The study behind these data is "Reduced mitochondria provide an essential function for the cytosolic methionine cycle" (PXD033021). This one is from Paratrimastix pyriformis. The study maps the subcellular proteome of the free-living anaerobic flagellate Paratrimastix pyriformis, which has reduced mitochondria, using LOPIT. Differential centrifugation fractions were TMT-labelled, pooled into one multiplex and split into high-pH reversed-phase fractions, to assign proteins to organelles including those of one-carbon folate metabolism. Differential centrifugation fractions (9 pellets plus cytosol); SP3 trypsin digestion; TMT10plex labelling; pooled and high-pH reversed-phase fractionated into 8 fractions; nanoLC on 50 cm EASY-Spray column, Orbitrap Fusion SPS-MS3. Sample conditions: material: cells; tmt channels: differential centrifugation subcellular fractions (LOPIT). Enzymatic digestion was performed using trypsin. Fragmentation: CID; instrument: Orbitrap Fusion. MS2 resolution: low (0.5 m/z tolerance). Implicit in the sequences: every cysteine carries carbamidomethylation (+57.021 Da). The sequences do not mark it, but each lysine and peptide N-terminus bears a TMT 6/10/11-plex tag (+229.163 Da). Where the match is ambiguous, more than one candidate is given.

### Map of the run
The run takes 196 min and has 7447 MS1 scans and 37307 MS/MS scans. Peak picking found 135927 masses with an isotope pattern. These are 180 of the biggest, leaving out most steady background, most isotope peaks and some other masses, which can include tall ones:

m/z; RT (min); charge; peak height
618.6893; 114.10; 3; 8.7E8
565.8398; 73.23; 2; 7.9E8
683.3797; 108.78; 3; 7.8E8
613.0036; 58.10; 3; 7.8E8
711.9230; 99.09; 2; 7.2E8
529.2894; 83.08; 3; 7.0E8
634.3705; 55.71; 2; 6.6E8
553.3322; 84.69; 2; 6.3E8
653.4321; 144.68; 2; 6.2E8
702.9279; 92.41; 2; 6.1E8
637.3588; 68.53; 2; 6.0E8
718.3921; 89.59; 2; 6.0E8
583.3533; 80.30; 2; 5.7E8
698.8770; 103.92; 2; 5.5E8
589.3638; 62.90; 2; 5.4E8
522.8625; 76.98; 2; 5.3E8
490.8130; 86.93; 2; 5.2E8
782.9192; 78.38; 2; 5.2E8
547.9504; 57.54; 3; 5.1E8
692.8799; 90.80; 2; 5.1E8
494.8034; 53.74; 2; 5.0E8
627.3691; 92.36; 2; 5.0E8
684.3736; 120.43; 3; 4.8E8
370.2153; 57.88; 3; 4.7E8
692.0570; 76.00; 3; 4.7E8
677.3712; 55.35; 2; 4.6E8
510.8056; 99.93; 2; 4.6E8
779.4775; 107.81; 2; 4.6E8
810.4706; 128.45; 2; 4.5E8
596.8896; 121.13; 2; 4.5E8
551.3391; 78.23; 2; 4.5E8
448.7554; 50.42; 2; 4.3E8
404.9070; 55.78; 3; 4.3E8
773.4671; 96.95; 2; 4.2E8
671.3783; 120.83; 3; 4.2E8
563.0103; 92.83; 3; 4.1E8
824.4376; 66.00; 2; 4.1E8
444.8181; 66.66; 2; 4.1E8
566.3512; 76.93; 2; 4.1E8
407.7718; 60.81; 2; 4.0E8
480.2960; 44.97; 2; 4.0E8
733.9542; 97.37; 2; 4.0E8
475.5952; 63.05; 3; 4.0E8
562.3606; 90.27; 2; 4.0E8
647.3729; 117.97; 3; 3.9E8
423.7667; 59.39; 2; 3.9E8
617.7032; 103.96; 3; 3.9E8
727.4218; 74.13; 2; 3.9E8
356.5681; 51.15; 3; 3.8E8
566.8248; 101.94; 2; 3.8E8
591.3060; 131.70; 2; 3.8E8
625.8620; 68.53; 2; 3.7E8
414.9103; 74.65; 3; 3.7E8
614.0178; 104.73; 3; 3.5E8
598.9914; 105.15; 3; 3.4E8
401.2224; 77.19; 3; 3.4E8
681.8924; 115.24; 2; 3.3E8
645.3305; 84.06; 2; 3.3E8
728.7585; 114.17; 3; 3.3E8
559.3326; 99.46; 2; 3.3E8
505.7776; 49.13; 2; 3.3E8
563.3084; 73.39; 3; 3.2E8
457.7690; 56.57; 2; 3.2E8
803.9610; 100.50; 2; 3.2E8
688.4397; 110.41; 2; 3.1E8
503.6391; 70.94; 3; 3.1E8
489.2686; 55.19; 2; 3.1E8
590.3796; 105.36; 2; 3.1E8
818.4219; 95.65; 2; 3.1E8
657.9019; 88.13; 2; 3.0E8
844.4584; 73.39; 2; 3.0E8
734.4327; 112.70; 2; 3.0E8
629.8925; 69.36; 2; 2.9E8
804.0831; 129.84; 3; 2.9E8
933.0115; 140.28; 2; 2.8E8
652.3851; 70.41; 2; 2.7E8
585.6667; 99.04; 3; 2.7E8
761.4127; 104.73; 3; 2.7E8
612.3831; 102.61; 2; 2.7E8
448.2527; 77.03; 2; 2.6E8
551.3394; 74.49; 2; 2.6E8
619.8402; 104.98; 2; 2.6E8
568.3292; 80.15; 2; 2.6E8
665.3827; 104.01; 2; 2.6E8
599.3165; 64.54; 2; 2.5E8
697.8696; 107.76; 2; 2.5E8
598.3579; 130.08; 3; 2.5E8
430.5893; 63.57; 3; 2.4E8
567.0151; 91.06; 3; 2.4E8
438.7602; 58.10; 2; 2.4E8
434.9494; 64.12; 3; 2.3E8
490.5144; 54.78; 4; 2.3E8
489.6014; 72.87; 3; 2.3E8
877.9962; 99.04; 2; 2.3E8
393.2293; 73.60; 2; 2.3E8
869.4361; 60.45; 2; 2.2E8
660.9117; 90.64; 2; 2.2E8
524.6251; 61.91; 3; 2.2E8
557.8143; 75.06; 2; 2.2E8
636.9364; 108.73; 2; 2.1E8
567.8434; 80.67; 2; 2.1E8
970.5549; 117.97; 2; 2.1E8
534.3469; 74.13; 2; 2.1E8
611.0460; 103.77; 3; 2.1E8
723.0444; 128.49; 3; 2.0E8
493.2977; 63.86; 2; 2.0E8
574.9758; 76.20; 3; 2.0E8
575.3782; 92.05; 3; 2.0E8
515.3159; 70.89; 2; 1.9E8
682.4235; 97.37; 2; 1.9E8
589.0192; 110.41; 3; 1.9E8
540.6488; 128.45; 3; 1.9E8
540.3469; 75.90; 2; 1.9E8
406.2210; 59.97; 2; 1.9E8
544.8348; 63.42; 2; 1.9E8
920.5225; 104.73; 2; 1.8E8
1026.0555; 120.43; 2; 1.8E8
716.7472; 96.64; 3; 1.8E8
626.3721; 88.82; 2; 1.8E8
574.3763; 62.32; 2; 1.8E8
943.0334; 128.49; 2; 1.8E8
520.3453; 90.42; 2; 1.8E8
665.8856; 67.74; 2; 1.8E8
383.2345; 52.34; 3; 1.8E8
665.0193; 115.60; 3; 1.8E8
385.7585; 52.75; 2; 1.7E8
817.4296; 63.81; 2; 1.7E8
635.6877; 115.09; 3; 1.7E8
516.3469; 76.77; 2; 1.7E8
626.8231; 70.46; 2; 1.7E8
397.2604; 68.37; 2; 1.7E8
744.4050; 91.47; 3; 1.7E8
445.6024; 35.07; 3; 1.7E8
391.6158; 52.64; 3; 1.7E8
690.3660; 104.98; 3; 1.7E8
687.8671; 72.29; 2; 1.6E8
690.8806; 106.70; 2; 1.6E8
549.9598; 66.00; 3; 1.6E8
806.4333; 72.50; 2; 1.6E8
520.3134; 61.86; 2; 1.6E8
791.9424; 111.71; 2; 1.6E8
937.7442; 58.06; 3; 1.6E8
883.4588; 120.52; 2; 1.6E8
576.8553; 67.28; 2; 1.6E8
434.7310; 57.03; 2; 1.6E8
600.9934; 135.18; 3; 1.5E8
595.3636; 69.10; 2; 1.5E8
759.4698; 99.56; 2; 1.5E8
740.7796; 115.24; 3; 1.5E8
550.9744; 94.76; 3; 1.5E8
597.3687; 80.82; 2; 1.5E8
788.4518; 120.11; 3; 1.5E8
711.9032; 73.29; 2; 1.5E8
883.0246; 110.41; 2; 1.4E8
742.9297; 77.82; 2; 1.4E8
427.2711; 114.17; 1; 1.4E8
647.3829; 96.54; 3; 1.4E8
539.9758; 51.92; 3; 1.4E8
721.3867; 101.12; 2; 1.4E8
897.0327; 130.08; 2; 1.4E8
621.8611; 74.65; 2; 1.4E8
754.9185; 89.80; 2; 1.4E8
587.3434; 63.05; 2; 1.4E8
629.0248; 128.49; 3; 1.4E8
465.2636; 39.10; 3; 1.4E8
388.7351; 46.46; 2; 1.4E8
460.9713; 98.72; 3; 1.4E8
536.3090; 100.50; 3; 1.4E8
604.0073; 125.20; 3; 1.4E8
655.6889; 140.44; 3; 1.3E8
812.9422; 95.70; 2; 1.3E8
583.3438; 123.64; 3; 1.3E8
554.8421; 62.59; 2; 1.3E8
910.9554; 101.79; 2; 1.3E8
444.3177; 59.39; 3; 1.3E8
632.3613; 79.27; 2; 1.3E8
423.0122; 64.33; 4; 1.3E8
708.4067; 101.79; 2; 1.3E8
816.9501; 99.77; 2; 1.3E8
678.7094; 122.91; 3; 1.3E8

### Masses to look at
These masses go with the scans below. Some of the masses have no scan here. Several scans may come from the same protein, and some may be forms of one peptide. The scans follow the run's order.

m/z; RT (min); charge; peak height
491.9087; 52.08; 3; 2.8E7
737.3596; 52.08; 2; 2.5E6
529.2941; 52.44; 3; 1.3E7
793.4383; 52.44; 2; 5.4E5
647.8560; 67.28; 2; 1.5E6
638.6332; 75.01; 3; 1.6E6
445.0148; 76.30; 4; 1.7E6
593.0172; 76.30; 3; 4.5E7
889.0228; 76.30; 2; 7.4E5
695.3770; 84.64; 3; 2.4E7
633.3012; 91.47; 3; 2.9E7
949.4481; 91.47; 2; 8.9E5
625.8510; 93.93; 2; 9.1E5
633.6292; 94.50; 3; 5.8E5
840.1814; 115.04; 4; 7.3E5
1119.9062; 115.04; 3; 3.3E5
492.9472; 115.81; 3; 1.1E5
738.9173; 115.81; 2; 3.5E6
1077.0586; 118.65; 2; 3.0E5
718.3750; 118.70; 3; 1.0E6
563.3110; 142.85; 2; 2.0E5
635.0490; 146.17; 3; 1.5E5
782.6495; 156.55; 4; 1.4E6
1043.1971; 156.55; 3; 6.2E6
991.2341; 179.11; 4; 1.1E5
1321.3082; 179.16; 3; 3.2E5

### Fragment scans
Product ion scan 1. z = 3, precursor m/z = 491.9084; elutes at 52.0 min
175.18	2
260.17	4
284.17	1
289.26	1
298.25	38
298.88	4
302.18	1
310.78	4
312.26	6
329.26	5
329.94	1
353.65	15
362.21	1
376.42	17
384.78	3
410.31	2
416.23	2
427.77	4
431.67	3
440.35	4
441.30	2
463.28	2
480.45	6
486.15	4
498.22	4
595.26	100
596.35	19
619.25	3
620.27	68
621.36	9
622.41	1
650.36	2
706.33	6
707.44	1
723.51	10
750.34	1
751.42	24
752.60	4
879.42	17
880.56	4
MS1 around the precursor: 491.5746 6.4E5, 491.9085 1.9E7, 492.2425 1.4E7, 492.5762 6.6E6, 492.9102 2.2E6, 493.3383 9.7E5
Assigned peaks:
m/z 595.26: y5
m/z 620.27: b3
m/z 298.25: y5^2+
m/z 751.42: b4
m/z 596.35: y5 isotope
m/z 376.42: b4^2+
m/z 879.42: b5
m/z 353.65: y6-NH3^2+ or y6-H2O^2+
m/z 723.51: y6 or a4
m/z 621.36: b3 isotope
m/z 312.26: y2
m/z 706.33: y6-NH3
m/z 498.22: y4
m/z 752.60: b4 isotope
m/z 440.35: b5^2+
m/z 486.15: parent-H2O^3+
m/z 880.56: b5 isotope
m/z 427.77: y7^2+
m/z 175.18: y1
m/z 707.44: y6-NH3 isotope
First choice: FNEMQPGEHR, high

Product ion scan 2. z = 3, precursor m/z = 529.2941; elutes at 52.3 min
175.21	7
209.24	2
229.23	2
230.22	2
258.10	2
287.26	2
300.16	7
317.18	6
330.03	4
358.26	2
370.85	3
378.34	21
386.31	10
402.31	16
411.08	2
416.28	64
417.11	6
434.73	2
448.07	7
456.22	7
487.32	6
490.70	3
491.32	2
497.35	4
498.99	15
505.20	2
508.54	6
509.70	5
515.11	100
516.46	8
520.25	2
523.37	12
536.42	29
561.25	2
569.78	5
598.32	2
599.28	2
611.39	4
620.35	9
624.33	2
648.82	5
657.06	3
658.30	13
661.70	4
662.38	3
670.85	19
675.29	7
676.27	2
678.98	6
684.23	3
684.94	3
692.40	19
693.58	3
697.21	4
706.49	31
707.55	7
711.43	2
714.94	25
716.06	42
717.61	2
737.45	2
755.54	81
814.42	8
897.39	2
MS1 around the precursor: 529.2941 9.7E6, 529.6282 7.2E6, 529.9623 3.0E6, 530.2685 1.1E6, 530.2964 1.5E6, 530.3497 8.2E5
Assigned peaks:
m/z 515.11: b3
m/z 755.54: y7
m/z 416.28: b5^2+
m/z 706.49: b11^2+
m/z 536.42: y9^2+
m/z 378.34: y7^2+
m/z 670.85: b10^2+
m/z 658.30: y6
m/z 523.37: parent-H2O^3+
m/z 386.31: b2
m/z 620.35: b9^2+
m/z 814.42: b5-NH3
m/z 175.21: y1
m/z 675.29: b4
m/z 487.32: a3
m/z 569.78: b8^2+
m/z 497.35: b3-H2O
m/z 676.27: b4 isotope
m/z 561.25: y5
m/z 287.26: b1
First choice: GVECRPPLTTAR, high

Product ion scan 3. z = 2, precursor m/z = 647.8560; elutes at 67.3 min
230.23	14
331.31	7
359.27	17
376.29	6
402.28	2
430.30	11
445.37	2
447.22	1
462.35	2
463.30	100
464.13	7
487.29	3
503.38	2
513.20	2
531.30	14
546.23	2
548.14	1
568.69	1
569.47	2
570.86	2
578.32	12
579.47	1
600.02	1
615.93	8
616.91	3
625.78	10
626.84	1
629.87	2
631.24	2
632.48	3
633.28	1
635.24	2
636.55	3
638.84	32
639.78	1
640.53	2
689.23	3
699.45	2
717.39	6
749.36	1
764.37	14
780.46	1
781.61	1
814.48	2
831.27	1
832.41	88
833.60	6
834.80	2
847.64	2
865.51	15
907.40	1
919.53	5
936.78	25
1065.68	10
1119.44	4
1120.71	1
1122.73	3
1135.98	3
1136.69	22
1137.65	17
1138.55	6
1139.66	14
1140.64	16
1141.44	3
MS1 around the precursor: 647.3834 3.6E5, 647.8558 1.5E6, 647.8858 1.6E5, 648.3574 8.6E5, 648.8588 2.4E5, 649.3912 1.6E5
Assigned peaks:
m/z 463.30: y2
m/z 832.41: b5
m/z 638.84: parent-H2O^2+
m/z 359.27: b1
m/z 865.51: y5
m/z 764.37: y4
m/z 531.30: b3
m/z 578.32: y3
m/z 430.30: b2
m/z 331.31: a1
m/z 464.13: y2 isotope
m/z 717.39: b4
m/z 376.29: y1
m/z 833.60: b5 isotope
m/z 503.38: a3
m/z 402.28: a2
m/z 513.20: b3-H2O
m/z 579.47: y3 isotope
First choice: EATWDSK, high

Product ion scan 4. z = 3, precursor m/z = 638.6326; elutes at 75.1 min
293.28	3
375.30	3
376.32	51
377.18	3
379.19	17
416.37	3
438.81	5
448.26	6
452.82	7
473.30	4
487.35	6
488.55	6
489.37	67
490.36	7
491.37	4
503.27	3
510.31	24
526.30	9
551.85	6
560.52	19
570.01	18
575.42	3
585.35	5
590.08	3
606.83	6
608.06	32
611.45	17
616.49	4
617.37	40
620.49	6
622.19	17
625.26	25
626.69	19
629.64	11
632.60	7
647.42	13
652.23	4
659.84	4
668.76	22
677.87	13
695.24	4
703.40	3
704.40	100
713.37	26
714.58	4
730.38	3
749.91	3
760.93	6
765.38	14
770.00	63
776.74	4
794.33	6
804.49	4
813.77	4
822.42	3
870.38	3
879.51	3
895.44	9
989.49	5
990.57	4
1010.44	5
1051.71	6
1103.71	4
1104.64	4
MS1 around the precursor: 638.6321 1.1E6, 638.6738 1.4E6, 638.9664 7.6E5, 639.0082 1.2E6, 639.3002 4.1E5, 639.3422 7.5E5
Assigned peaks:
m/z 617.37: y5-NH3
m/z 510.31: b7^2+
m/z 560.52: b8^2+
m/z 379.19: b5^2+
m/z 895.44: y7
m/z 794.33: y6
m/z 487.35: y4
m/z 1010.44: y8
m/z 585.35: b3
m/z 870.38: b13^2+
m/z 416.37: y3
m/z 749.91: b11^2+
First choice: AFHGDFDTCM[Oxidation]AQLR, high

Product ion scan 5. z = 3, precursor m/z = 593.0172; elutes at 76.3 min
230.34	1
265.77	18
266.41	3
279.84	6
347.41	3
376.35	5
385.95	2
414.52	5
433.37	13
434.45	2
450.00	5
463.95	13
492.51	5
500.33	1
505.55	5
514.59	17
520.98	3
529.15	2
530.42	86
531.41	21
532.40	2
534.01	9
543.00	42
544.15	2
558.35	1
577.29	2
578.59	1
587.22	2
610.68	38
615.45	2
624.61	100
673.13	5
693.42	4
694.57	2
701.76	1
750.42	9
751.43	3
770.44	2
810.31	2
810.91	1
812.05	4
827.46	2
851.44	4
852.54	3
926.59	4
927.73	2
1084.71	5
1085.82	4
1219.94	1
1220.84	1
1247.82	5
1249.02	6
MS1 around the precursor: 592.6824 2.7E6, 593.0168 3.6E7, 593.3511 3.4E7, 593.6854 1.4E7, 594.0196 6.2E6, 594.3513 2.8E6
Assigned peaks:
m/z 624.61: b10^2+
m/z 530.42: y3
m/z 543.00: b9^2+
m/z 610.68: y10^2+
m/z 531.41: y3 isotope
m/z 265.77: y3^2+
m/z 514.59: b8^2+
m/z 463.95: b7^2+
m/z 433.37: y2
m/z 534.01: b9-H2O^2+
m/z 750.42: y5
m/z 279.84: b3^2+
m/z 1084.71: b9
m/z 1247.82: b10
m/z 376.35: y1
m/z 414.52: b6^2+
m/z 673.13: b11^2+
m/z 505.55: b8-H2O^2+
m/z 693.42: y4
m/z 851.44: y6
m/z 926.59: b7
m/z 1085.82: b9 isotope
m/z 751.43: y5 isotope
m/z 347.41: y4^2+
m/z 852.54: y6 isotope
m/z 434.45: y2 isotope
m/z 927.73: b7 isotope
m/z 385.95: b5^2+
m/z 587.22: parent-H2O^3+
m/z 694.57: y4 isotope
m/z 558.35: b3
First choice: RGDIVGVTGYPGK, high

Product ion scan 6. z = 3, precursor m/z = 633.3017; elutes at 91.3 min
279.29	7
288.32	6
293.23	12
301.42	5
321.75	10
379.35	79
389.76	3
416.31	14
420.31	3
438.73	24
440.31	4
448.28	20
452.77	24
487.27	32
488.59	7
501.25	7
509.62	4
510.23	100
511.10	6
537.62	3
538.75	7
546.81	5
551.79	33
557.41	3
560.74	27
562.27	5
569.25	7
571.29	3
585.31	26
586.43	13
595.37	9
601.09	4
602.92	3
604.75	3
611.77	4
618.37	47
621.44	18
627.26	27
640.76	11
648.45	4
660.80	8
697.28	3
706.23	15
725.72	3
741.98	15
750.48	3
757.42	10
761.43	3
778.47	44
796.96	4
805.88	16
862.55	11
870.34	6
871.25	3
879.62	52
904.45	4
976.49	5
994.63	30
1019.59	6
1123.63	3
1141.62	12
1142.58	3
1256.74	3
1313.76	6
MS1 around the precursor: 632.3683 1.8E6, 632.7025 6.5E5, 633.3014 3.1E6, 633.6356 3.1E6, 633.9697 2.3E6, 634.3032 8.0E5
Compared with scan 4, this peptide measures about 15.99 Da lighter. The peaks in common include scan 4's b3, b5^2+, b7^2+, b8^2+, y3 and y4. Shifted by that mass, divided by the ion's charge: scan 4's b11^2+ to 741.98, b13^2+ to 862.55, y6 to 778.47, y7 to 879.62, y8 to 994.63.
Assigned peaks:
m/z 510.23: b7^2+
m/z 379.35: b5^2+
m/z 879.62: y7
m/z 618.37: y5
m/z 778.47: y6
m/z 551.79: b8-H2O^2+
m/z 487.27: y4
m/z 994.63: y8
m/z 560.74: b8^2+
m/z 627.26: parent-H2O^3+
m/z 585.31: b3
m/z 452.77: b6^2+
m/z 448.28: b2
m/z 805.88: b12^2+
m/z 706.23: b10^2+
m/z 741.98: b11^2+
m/z 416.31: y3
m/z 586.43: b3 isotope
m/z 293.23: b3^2+
m/z 1141.62: y9
m/z 862.55: b13^2+
m/z 640.76: b9^2+
m/z 757.42: b5
m/z 321.75: b4^2+
m/z 288.32: y2
m/z 1313.76: y11
m/z 1019.59: b7
m/z 301.42: b1
m/z 976.49: y8-H2O
m/z 904.45: b6
m/z 440.31: y7^2+
m/z 1256.74: y10
m/z 557.41: a3
m/z 389.76: y6^2+
m/z 420.31: a2
m/z 571.29: y9^2+
m/z 761.43: y6-NH3
m/z 1142.58: y9 isotope
First choice: AFHGDFDTCMAQLR, high

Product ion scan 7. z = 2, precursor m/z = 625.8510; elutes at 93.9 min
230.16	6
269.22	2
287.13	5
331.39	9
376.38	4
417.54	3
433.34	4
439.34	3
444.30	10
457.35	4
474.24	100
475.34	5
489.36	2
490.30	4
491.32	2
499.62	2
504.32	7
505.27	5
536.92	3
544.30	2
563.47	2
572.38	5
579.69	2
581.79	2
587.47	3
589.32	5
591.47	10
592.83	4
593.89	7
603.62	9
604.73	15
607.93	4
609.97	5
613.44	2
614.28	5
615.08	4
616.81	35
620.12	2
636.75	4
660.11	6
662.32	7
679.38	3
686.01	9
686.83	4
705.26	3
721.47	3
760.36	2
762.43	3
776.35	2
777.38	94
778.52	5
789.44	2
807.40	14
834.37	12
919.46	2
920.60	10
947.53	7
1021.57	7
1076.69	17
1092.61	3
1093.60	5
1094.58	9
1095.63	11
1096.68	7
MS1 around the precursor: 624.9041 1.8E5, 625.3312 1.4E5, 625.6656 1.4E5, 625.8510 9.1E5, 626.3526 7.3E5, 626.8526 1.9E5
Assigned peaks:
m/z 474.24: y4
m/z 777.38: b5
m/z 616.81: parent-H2O^2+
m/z 1076.69: b8
m/z 807.40: y7
m/z 834.37: b6
m/z 920.60: y8
m/z 591.47: b3
m/z 444.30: b2
m/z 331.39: b1
m/z 947.53: b7
m/z 662.32: b4
m/z 778.52: b5 isotope
m/z 475.34: y4 isotope
m/z 287.13: y2-NH3
m/z 589.32: y5
m/z 789.44: y7-H2O
m/z 563.47: a3
First choice: TIFADGLER, high

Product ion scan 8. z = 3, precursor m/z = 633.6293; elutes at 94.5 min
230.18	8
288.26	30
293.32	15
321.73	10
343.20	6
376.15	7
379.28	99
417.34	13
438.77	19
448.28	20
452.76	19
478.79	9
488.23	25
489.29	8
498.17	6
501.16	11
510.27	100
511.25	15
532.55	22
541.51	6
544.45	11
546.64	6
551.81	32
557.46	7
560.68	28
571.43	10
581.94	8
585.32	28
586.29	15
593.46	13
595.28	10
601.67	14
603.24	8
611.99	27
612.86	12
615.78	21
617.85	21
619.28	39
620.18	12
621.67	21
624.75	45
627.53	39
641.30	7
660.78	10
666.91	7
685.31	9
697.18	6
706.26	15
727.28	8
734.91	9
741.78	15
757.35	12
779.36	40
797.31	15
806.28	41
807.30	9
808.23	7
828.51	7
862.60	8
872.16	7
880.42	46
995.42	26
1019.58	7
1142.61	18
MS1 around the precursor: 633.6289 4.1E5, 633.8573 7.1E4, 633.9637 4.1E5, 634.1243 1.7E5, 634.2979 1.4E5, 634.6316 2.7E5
Against scan 6, the neutral mass is about 0.98 Da heavier. The peaks in common include scan 6's b6^2+, b7, b7^2+, b8^2+, b10^2+, b11^2+, b12^2+ and y2.
Assigned peaks:
m/z 510.27: b7^2+
m/z 379.28: b5^2+
m/z 880.42: y7
m/z 806.28: b12^2+
m/z 779.36: y6
m/z 627.53: parent-H2O^3+
m/z 619.28: y5
m/z 551.81: b8-H2O^2+
m/z 288.26: y2
m/z 585.32: b3
m/z 560.68: b8^2+
m/z 995.42: y8
m/z 488.23: y4
m/z 448.28: b2
m/z 452.76: b6^2+
m/z 1142.61: y9
m/z 741.78: b11^2+
m/z 706.26: b10^2+
m/z 293.32: b3^2+
m/z 797.31: b12-H2O^2+
m/z 417.34: y3
m/z 620.18: y5 isotope
m/z 757.35: b5
m/z 321.73: b4^2+
m/z 489.29: y4 isotope
m/z 1019.58: b7
m/z 557.46: a3
m/z 498.17: y8^2+
First choice: AFHGDFDTCMAQ[Deamidated]LR, high

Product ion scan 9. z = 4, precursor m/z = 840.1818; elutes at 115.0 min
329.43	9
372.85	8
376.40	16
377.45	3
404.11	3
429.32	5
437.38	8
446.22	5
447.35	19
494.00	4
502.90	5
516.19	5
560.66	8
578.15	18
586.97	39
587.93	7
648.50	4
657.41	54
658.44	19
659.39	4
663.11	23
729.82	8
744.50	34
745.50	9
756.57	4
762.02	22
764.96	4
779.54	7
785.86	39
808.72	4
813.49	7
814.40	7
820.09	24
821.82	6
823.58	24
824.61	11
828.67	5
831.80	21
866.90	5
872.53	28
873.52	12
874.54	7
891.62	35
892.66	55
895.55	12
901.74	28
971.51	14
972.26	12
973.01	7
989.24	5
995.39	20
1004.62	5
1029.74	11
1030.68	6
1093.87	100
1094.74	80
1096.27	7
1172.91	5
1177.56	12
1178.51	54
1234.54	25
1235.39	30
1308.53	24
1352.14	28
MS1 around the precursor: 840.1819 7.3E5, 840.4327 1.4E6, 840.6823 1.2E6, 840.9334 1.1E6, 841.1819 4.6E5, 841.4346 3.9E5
Assigned peaks:
m/z 1093.87: b16^2+
m/z 657.41: y4
m/z 586.97: y9^2+
m/z 891.62: y6
m/z 744.50: y5
m/z 1234.54: b19^2+
m/z 663.11: b9^2+
m/z 762.02: b11^2+
m/z 447.35: y2
m/z 658.44: y4 isotope
m/z 376.40: y1
m/z 1177.56: b18^2+
m/z 972.26: b14^2+
m/z 1029.74: b15^2+
m/z 745.50: y5 isotope
m/z 329.43: y4^2+
m/z 560.66: y3
m/z 372.85: y5^2+
m/z 779.54: y12-H2O^2+
m/z 429.32: y2-H2O
m/z 446.22: y6^2+
m/z 1004.62: y7
m/z 1172.91: y9
m/z 502.90: y7^2+
First choice: FVESQCSTRPTFICDQPAIM[Oxidation]SPLAK, high

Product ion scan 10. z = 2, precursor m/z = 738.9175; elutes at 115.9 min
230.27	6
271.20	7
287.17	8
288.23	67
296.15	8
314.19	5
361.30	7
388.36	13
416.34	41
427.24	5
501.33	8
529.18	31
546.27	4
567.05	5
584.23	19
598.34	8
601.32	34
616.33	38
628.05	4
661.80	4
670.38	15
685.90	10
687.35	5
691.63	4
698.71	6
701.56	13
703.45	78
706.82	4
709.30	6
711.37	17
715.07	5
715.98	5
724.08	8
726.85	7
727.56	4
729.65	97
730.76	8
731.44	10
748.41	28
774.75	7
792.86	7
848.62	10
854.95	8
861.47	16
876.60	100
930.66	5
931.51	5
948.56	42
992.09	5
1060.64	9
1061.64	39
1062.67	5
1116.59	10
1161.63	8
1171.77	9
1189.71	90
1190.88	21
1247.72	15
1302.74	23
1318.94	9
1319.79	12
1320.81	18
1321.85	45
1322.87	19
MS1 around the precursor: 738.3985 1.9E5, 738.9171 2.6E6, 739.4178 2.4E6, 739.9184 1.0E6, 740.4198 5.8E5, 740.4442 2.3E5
Assigned peaks:
m/z 876.60: b6
m/z 1189.71: b9
m/z 288.23: y2
m/z 948.56: y8
m/z 416.34: b2
m/z 1061.64: y9
m/z 616.33: b4
m/z 601.32: y5
m/z 529.18: b3
m/z 748.41: y6
m/z 1302.74: b10
m/z 1190.88: b9 isotope
m/z 711.37: b5-H2O
m/z 861.47: y7
m/z 388.36: a2
m/z 731.44: y6-NH3
m/z 1171.77: b9-H2O
m/z 1060.64: b8
m/z 501.33: a3
m/z 598.34: b4-H2O
m/z 287.17: b1
m/z 1161.63: a9
m/z 271.20: y2-NH3
m/z 931.51: y8-NH3
m/z 930.66: y8-H2O
m/z 1062.67: y9 isotope
First choice: GELSIFPSEIR, high

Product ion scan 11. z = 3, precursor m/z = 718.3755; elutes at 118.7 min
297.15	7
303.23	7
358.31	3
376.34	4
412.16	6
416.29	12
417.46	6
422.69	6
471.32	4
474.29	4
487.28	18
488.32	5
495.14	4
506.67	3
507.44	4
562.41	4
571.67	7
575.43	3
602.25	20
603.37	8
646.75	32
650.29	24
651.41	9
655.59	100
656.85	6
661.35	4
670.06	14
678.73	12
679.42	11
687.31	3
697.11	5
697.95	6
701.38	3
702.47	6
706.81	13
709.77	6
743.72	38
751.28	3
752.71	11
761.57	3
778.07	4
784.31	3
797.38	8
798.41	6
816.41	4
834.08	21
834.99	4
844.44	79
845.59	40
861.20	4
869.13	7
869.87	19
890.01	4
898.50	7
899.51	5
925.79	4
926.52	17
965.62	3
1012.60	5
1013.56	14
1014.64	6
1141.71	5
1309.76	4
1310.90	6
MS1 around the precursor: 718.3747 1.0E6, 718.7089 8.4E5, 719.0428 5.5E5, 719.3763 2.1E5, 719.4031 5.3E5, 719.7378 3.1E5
Assigned peaks:
m/z 655.59: y11^2+
m/z 844.44: b6
m/z 845.59: b6 isotope
m/z 743.72: b12-H2O^2+
m/z 650.29: y5
m/z 834.08: b13^2+
m/z 602.25: b4
m/z 869.87: b14^2+
m/z 487.28: y4
m/z 670.06: b11-H2O^2+
m/z 1013.56: y8
m/z 678.73: b11^2+
m/z 416.29: y3
m/z 752.71: b12^2+
m/z 651.41: y5 isotope
m/z 603.37: b4 isotope
m/z 797.38: y6
m/z 898.50: y7
m/z 303.23: y2
m/z 1014.64: y8 isotope
m/z 1012.60: b8
m/z 488.32: y4 isotope
m/z 1309.76: y11
First choice: DGTVLEPAQDTFYAIQR, high

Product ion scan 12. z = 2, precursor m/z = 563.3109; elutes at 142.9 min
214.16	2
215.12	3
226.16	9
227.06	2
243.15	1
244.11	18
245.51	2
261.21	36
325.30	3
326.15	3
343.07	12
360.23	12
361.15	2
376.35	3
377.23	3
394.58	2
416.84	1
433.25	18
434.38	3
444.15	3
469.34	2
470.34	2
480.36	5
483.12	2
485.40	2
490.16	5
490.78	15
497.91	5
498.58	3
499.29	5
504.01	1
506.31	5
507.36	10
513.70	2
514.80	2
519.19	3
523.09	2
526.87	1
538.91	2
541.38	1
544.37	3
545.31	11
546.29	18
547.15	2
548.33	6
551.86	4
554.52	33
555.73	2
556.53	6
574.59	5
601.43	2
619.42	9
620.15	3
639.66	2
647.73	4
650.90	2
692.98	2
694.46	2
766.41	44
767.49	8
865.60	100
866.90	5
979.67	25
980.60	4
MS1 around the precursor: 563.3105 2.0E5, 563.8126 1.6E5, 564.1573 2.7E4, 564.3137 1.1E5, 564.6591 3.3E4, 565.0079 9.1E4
Assigned peaks:
m/z 865.60: b5
m/z 766.41: b4
m/z 261.21: y2
m/z 554.52: parent-H2O^2+
m/z 979.67: b6
m/z 244.11: y2-NH3
m/z 360.23: y3
m/z 507.36: y4
m/z 619.42: b3
m/z 767.49: b4 isotope
m/z 506.31: b2
m/z 980.60: b6 isotope
m/z 361.15: y3 isotope
m/z 601.43: b3-H2O
First choice: FELFVNQ, high

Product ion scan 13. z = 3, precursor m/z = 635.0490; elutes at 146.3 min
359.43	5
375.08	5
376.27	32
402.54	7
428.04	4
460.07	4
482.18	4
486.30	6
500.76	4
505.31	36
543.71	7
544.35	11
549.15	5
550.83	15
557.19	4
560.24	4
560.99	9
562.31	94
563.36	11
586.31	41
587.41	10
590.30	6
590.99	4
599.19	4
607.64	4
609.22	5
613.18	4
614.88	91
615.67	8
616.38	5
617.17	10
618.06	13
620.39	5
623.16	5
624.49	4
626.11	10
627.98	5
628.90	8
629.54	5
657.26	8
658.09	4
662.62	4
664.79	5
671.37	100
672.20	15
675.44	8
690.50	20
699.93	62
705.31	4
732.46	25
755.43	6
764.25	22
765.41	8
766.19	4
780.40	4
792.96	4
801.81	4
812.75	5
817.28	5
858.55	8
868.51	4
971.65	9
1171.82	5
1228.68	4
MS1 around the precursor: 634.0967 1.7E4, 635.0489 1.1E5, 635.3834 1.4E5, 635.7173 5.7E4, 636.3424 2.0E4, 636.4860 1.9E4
Assigned peaks:
m/z 671.37: b11^2+
m/z 562.31: y3
m/z 614.88: b10^2+
m/z 699.93: b12^2+
m/z 586.31: b9^2+
m/z 505.31: y2
m/z 376.27: y1
m/z 732.46: y5
m/z 764.25: b13^2+
m/z 690.50: b4
m/z 550.83: b8^2+
m/z 563.36: y3 isotope
m/z 544.35: y3-H2O
m/z 971.65: b7
m/z 675.44: y4
m/z 858.55: b6
m/z 755.43: b13-H2O^2+
m/z 486.30: b7^2+
m/z 1171.82: b9
m/z 1228.68: b10
First choice: LSFIPAIEAGIGEK, high

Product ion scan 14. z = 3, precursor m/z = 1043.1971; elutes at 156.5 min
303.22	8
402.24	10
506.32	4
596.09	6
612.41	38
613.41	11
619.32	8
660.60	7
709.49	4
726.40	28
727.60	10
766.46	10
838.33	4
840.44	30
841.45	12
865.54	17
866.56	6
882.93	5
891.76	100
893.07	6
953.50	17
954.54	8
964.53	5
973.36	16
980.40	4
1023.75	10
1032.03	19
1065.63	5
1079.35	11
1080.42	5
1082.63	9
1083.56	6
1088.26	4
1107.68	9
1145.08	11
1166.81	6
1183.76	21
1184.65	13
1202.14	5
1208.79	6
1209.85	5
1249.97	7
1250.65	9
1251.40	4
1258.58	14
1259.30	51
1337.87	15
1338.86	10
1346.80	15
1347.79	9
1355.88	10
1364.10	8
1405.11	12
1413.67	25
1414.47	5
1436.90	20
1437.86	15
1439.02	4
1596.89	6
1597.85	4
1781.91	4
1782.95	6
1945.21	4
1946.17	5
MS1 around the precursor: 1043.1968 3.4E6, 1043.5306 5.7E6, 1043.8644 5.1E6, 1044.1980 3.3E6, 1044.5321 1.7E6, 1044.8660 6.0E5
Compared with scan 12, the neutral mass is about 2001.96 Da heavier. Recurring here: that scan's b2, b3 and b5.
Assigned peaks:
m/z 891.76: b13^2+
m/z 612.41: y5
m/z 840.44: y7
m/z 726.40: y6
m/z 1413.67: b22^2+
m/z 1183.76: y10
m/z 1436.90: b10
m/z 953.50: y8
m/z 865.54: b5
m/z 973.36: b14^2+
m/z 1437.86: b10 isotope
m/z 1337.87: b9
m/z 1346.80: y11
m/z 1258.58: b19^2+
m/z 1184.65: y10 isotope
m/z 841.45: y7 isotope
m/z 613.41: y5 isotope
m/z 402.24: y3
m/z 1023.75: b15^2+
m/z 766.46: b4 or y13^2+
m/z 1338.86: b9 isotope
m/z 1082.63: y9
m/z 1347.79: y11 isotope
m/z 1107.68: b7
m/z 1364.10: b21^2+
m/z 954.54: y8 isotope
m/z 303.22: y2
m/z 619.32: b3
m/z 1083.56: y9 isotope
m/z 866.56: b5 isotope
m/z 1596.89: b11
m/z 1208.79: b8
m/z 1065.63: y9-NH3
m/z 1209.85: b8 isotope
m/z 1597.85: b11 isotope
m/z 1781.91: b13
m/z 1088.26: b16^2+
m/z 506.32: b2
First choice: FELFVNQTEVCNAYTELNNPLVQR, high

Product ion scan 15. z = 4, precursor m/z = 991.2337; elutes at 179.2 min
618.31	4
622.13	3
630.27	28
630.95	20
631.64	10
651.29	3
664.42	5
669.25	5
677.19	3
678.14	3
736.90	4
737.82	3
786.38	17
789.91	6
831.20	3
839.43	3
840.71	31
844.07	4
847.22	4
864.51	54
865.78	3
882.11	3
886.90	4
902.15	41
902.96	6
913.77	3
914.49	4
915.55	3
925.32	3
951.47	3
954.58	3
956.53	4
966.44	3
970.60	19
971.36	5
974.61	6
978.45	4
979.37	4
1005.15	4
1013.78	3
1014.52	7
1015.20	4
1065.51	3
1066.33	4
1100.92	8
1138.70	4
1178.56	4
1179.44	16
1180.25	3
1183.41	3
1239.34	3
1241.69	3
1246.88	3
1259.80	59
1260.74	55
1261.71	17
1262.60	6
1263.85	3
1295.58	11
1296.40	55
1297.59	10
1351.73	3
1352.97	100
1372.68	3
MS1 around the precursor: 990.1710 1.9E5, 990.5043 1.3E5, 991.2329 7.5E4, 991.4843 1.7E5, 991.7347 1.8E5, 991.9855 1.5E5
Assigned peaks:
m/z 1259.80: y12
m/z 1260.74: y12 isotope
m/z 840.71: b13^2+
m/z 630.27: y12^2+
m/z 970.60: b15^2+
m/z 1295.58: b21^2+
m/z 664.42: y6
m/z 1372.68: y13
m/z 1065.51: y10
First choice: RQGDDETGFVDETFLSSLEYALPPTGGWGFGIDR, fairly high

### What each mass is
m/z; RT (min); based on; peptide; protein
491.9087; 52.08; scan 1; FNEMQPGEHR; Lysine--tRNA ligase (A0ABQ8UMQ7)
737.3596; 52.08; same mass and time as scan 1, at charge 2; FNEMQPGEHR; Lysine--tRNA ligase (A0ABQ8UMQ7)
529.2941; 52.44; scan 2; GVECRPPLTTAR; Lysine--tRNA ligase (A0ABQ8UMQ7)
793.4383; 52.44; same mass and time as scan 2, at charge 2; GVECRPPLTTAR; Lysine--tRNA ligase (A0ABQ8UMQ7)
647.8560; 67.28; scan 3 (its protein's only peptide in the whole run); EATWDSK; Ubiquitin carboxyl-terminal hydrolase 13 (A0ABQ8U731) (rests on one peptide)
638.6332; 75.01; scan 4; AFHGDFDTCM[Oxidation]AQLR; Lysine--tRNA ligase (A0ABQ8UMQ7)
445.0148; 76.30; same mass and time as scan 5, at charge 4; RGDIVGVTGYPGK; Lysine--tRNA ligase (A0ABQ8UMQ7)
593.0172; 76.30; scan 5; RGDIVGVTGYPGK; Lysine--tRNA ligase (A0ABQ8UMQ7)
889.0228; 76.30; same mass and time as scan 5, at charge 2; RGDIVGVTGYPGK; Lysine--tRNA ligase (A0ABQ8UMQ7)
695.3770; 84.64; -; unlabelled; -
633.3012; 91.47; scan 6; AFHGDFDTCMAQLR; Lysine--tRNA ligase (A0ABQ8UMQ7)
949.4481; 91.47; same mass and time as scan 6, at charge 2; AFHGDFDTCMAQLR; Lysine--tRNA ligase (A0ABQ8UMQ7)
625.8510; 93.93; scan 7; TIFADGLER; Lysine--tRNA ligase (A0ABQ8UMQ7)
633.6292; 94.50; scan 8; AFHGDFDTCMAQ[Deamidated]LR; Lysine--tRNA ligase (A0ABQ8UMQ7)
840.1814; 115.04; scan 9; FVESQCSTRPTFICDQPAIM[Oxidation]SPLAK; Lysine--tRNA ligase (A0ABQ8UMQ7)
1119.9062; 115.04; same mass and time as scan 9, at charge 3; FVESQCSTRPTFICDQPAIM[Oxidation]SPLAK; Lysine--tRNA ligase (A0ABQ8UMQ7)
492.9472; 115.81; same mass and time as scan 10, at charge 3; GELSIFPSEIR; Lysine--tRNA ligase (A0ABQ8UMQ7)
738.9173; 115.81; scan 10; GELSIFPSEIR; Lysine--tRNA ligase (A0ABQ8UMQ7)
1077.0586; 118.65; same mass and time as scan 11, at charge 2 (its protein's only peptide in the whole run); DGTVLEPAQDTFYAIQR; protein-tyrosine-phosphatase (A0ABQ8UDJ4) (rests on one peptide)
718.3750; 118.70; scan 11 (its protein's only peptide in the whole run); DGTVLEPAQDTFYAIQR; protein-tyrosine-phosphatase (A0ABQ8UDJ4) (rests on one peptide)
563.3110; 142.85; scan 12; FELFVNQ; Lysine--tRNA ligase (A0ABQ8UMQ7)
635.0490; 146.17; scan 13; LSFIPAIEAGIGEK; Lysine--tRNA ligase (A0ABQ8UMQ7)
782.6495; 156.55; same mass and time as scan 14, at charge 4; FELFVNQTEVCNAYTELNNPLVQR; Lysine--tRNA ligase (A0ABQ8UMQ7)
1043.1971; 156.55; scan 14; FELFVNQTEVCNAYTELNNPLVQR; Lysine--tRNA ligase (A0ABQ8UMQ7)
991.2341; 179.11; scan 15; RQGDDETGFVDETFLSSLEYALPPTGGWGFGIDR; Lysine--tRNA ligase (A0ABQ8UMQ7)
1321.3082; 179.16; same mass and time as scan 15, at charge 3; RQGDDETGFVDETFLSSLEYALPPTGGWGFGIDR; Lysine--tRNA ligase (A0ABQ8UMQ7)

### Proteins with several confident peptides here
- Scans 1, 2, 4, 5, 6, 7, 8, 9, 10, 12, 13, 14 and 15: 11 peptides of Lysine--tRNA ligase (PAPYR_3512, A0ABQ8UMQ7). These scans cover residues 93-101, 122-131, 172-198, 202-212, 409-422, 444-455, 464-488, 500-523 and 534-567 of its 753 residues.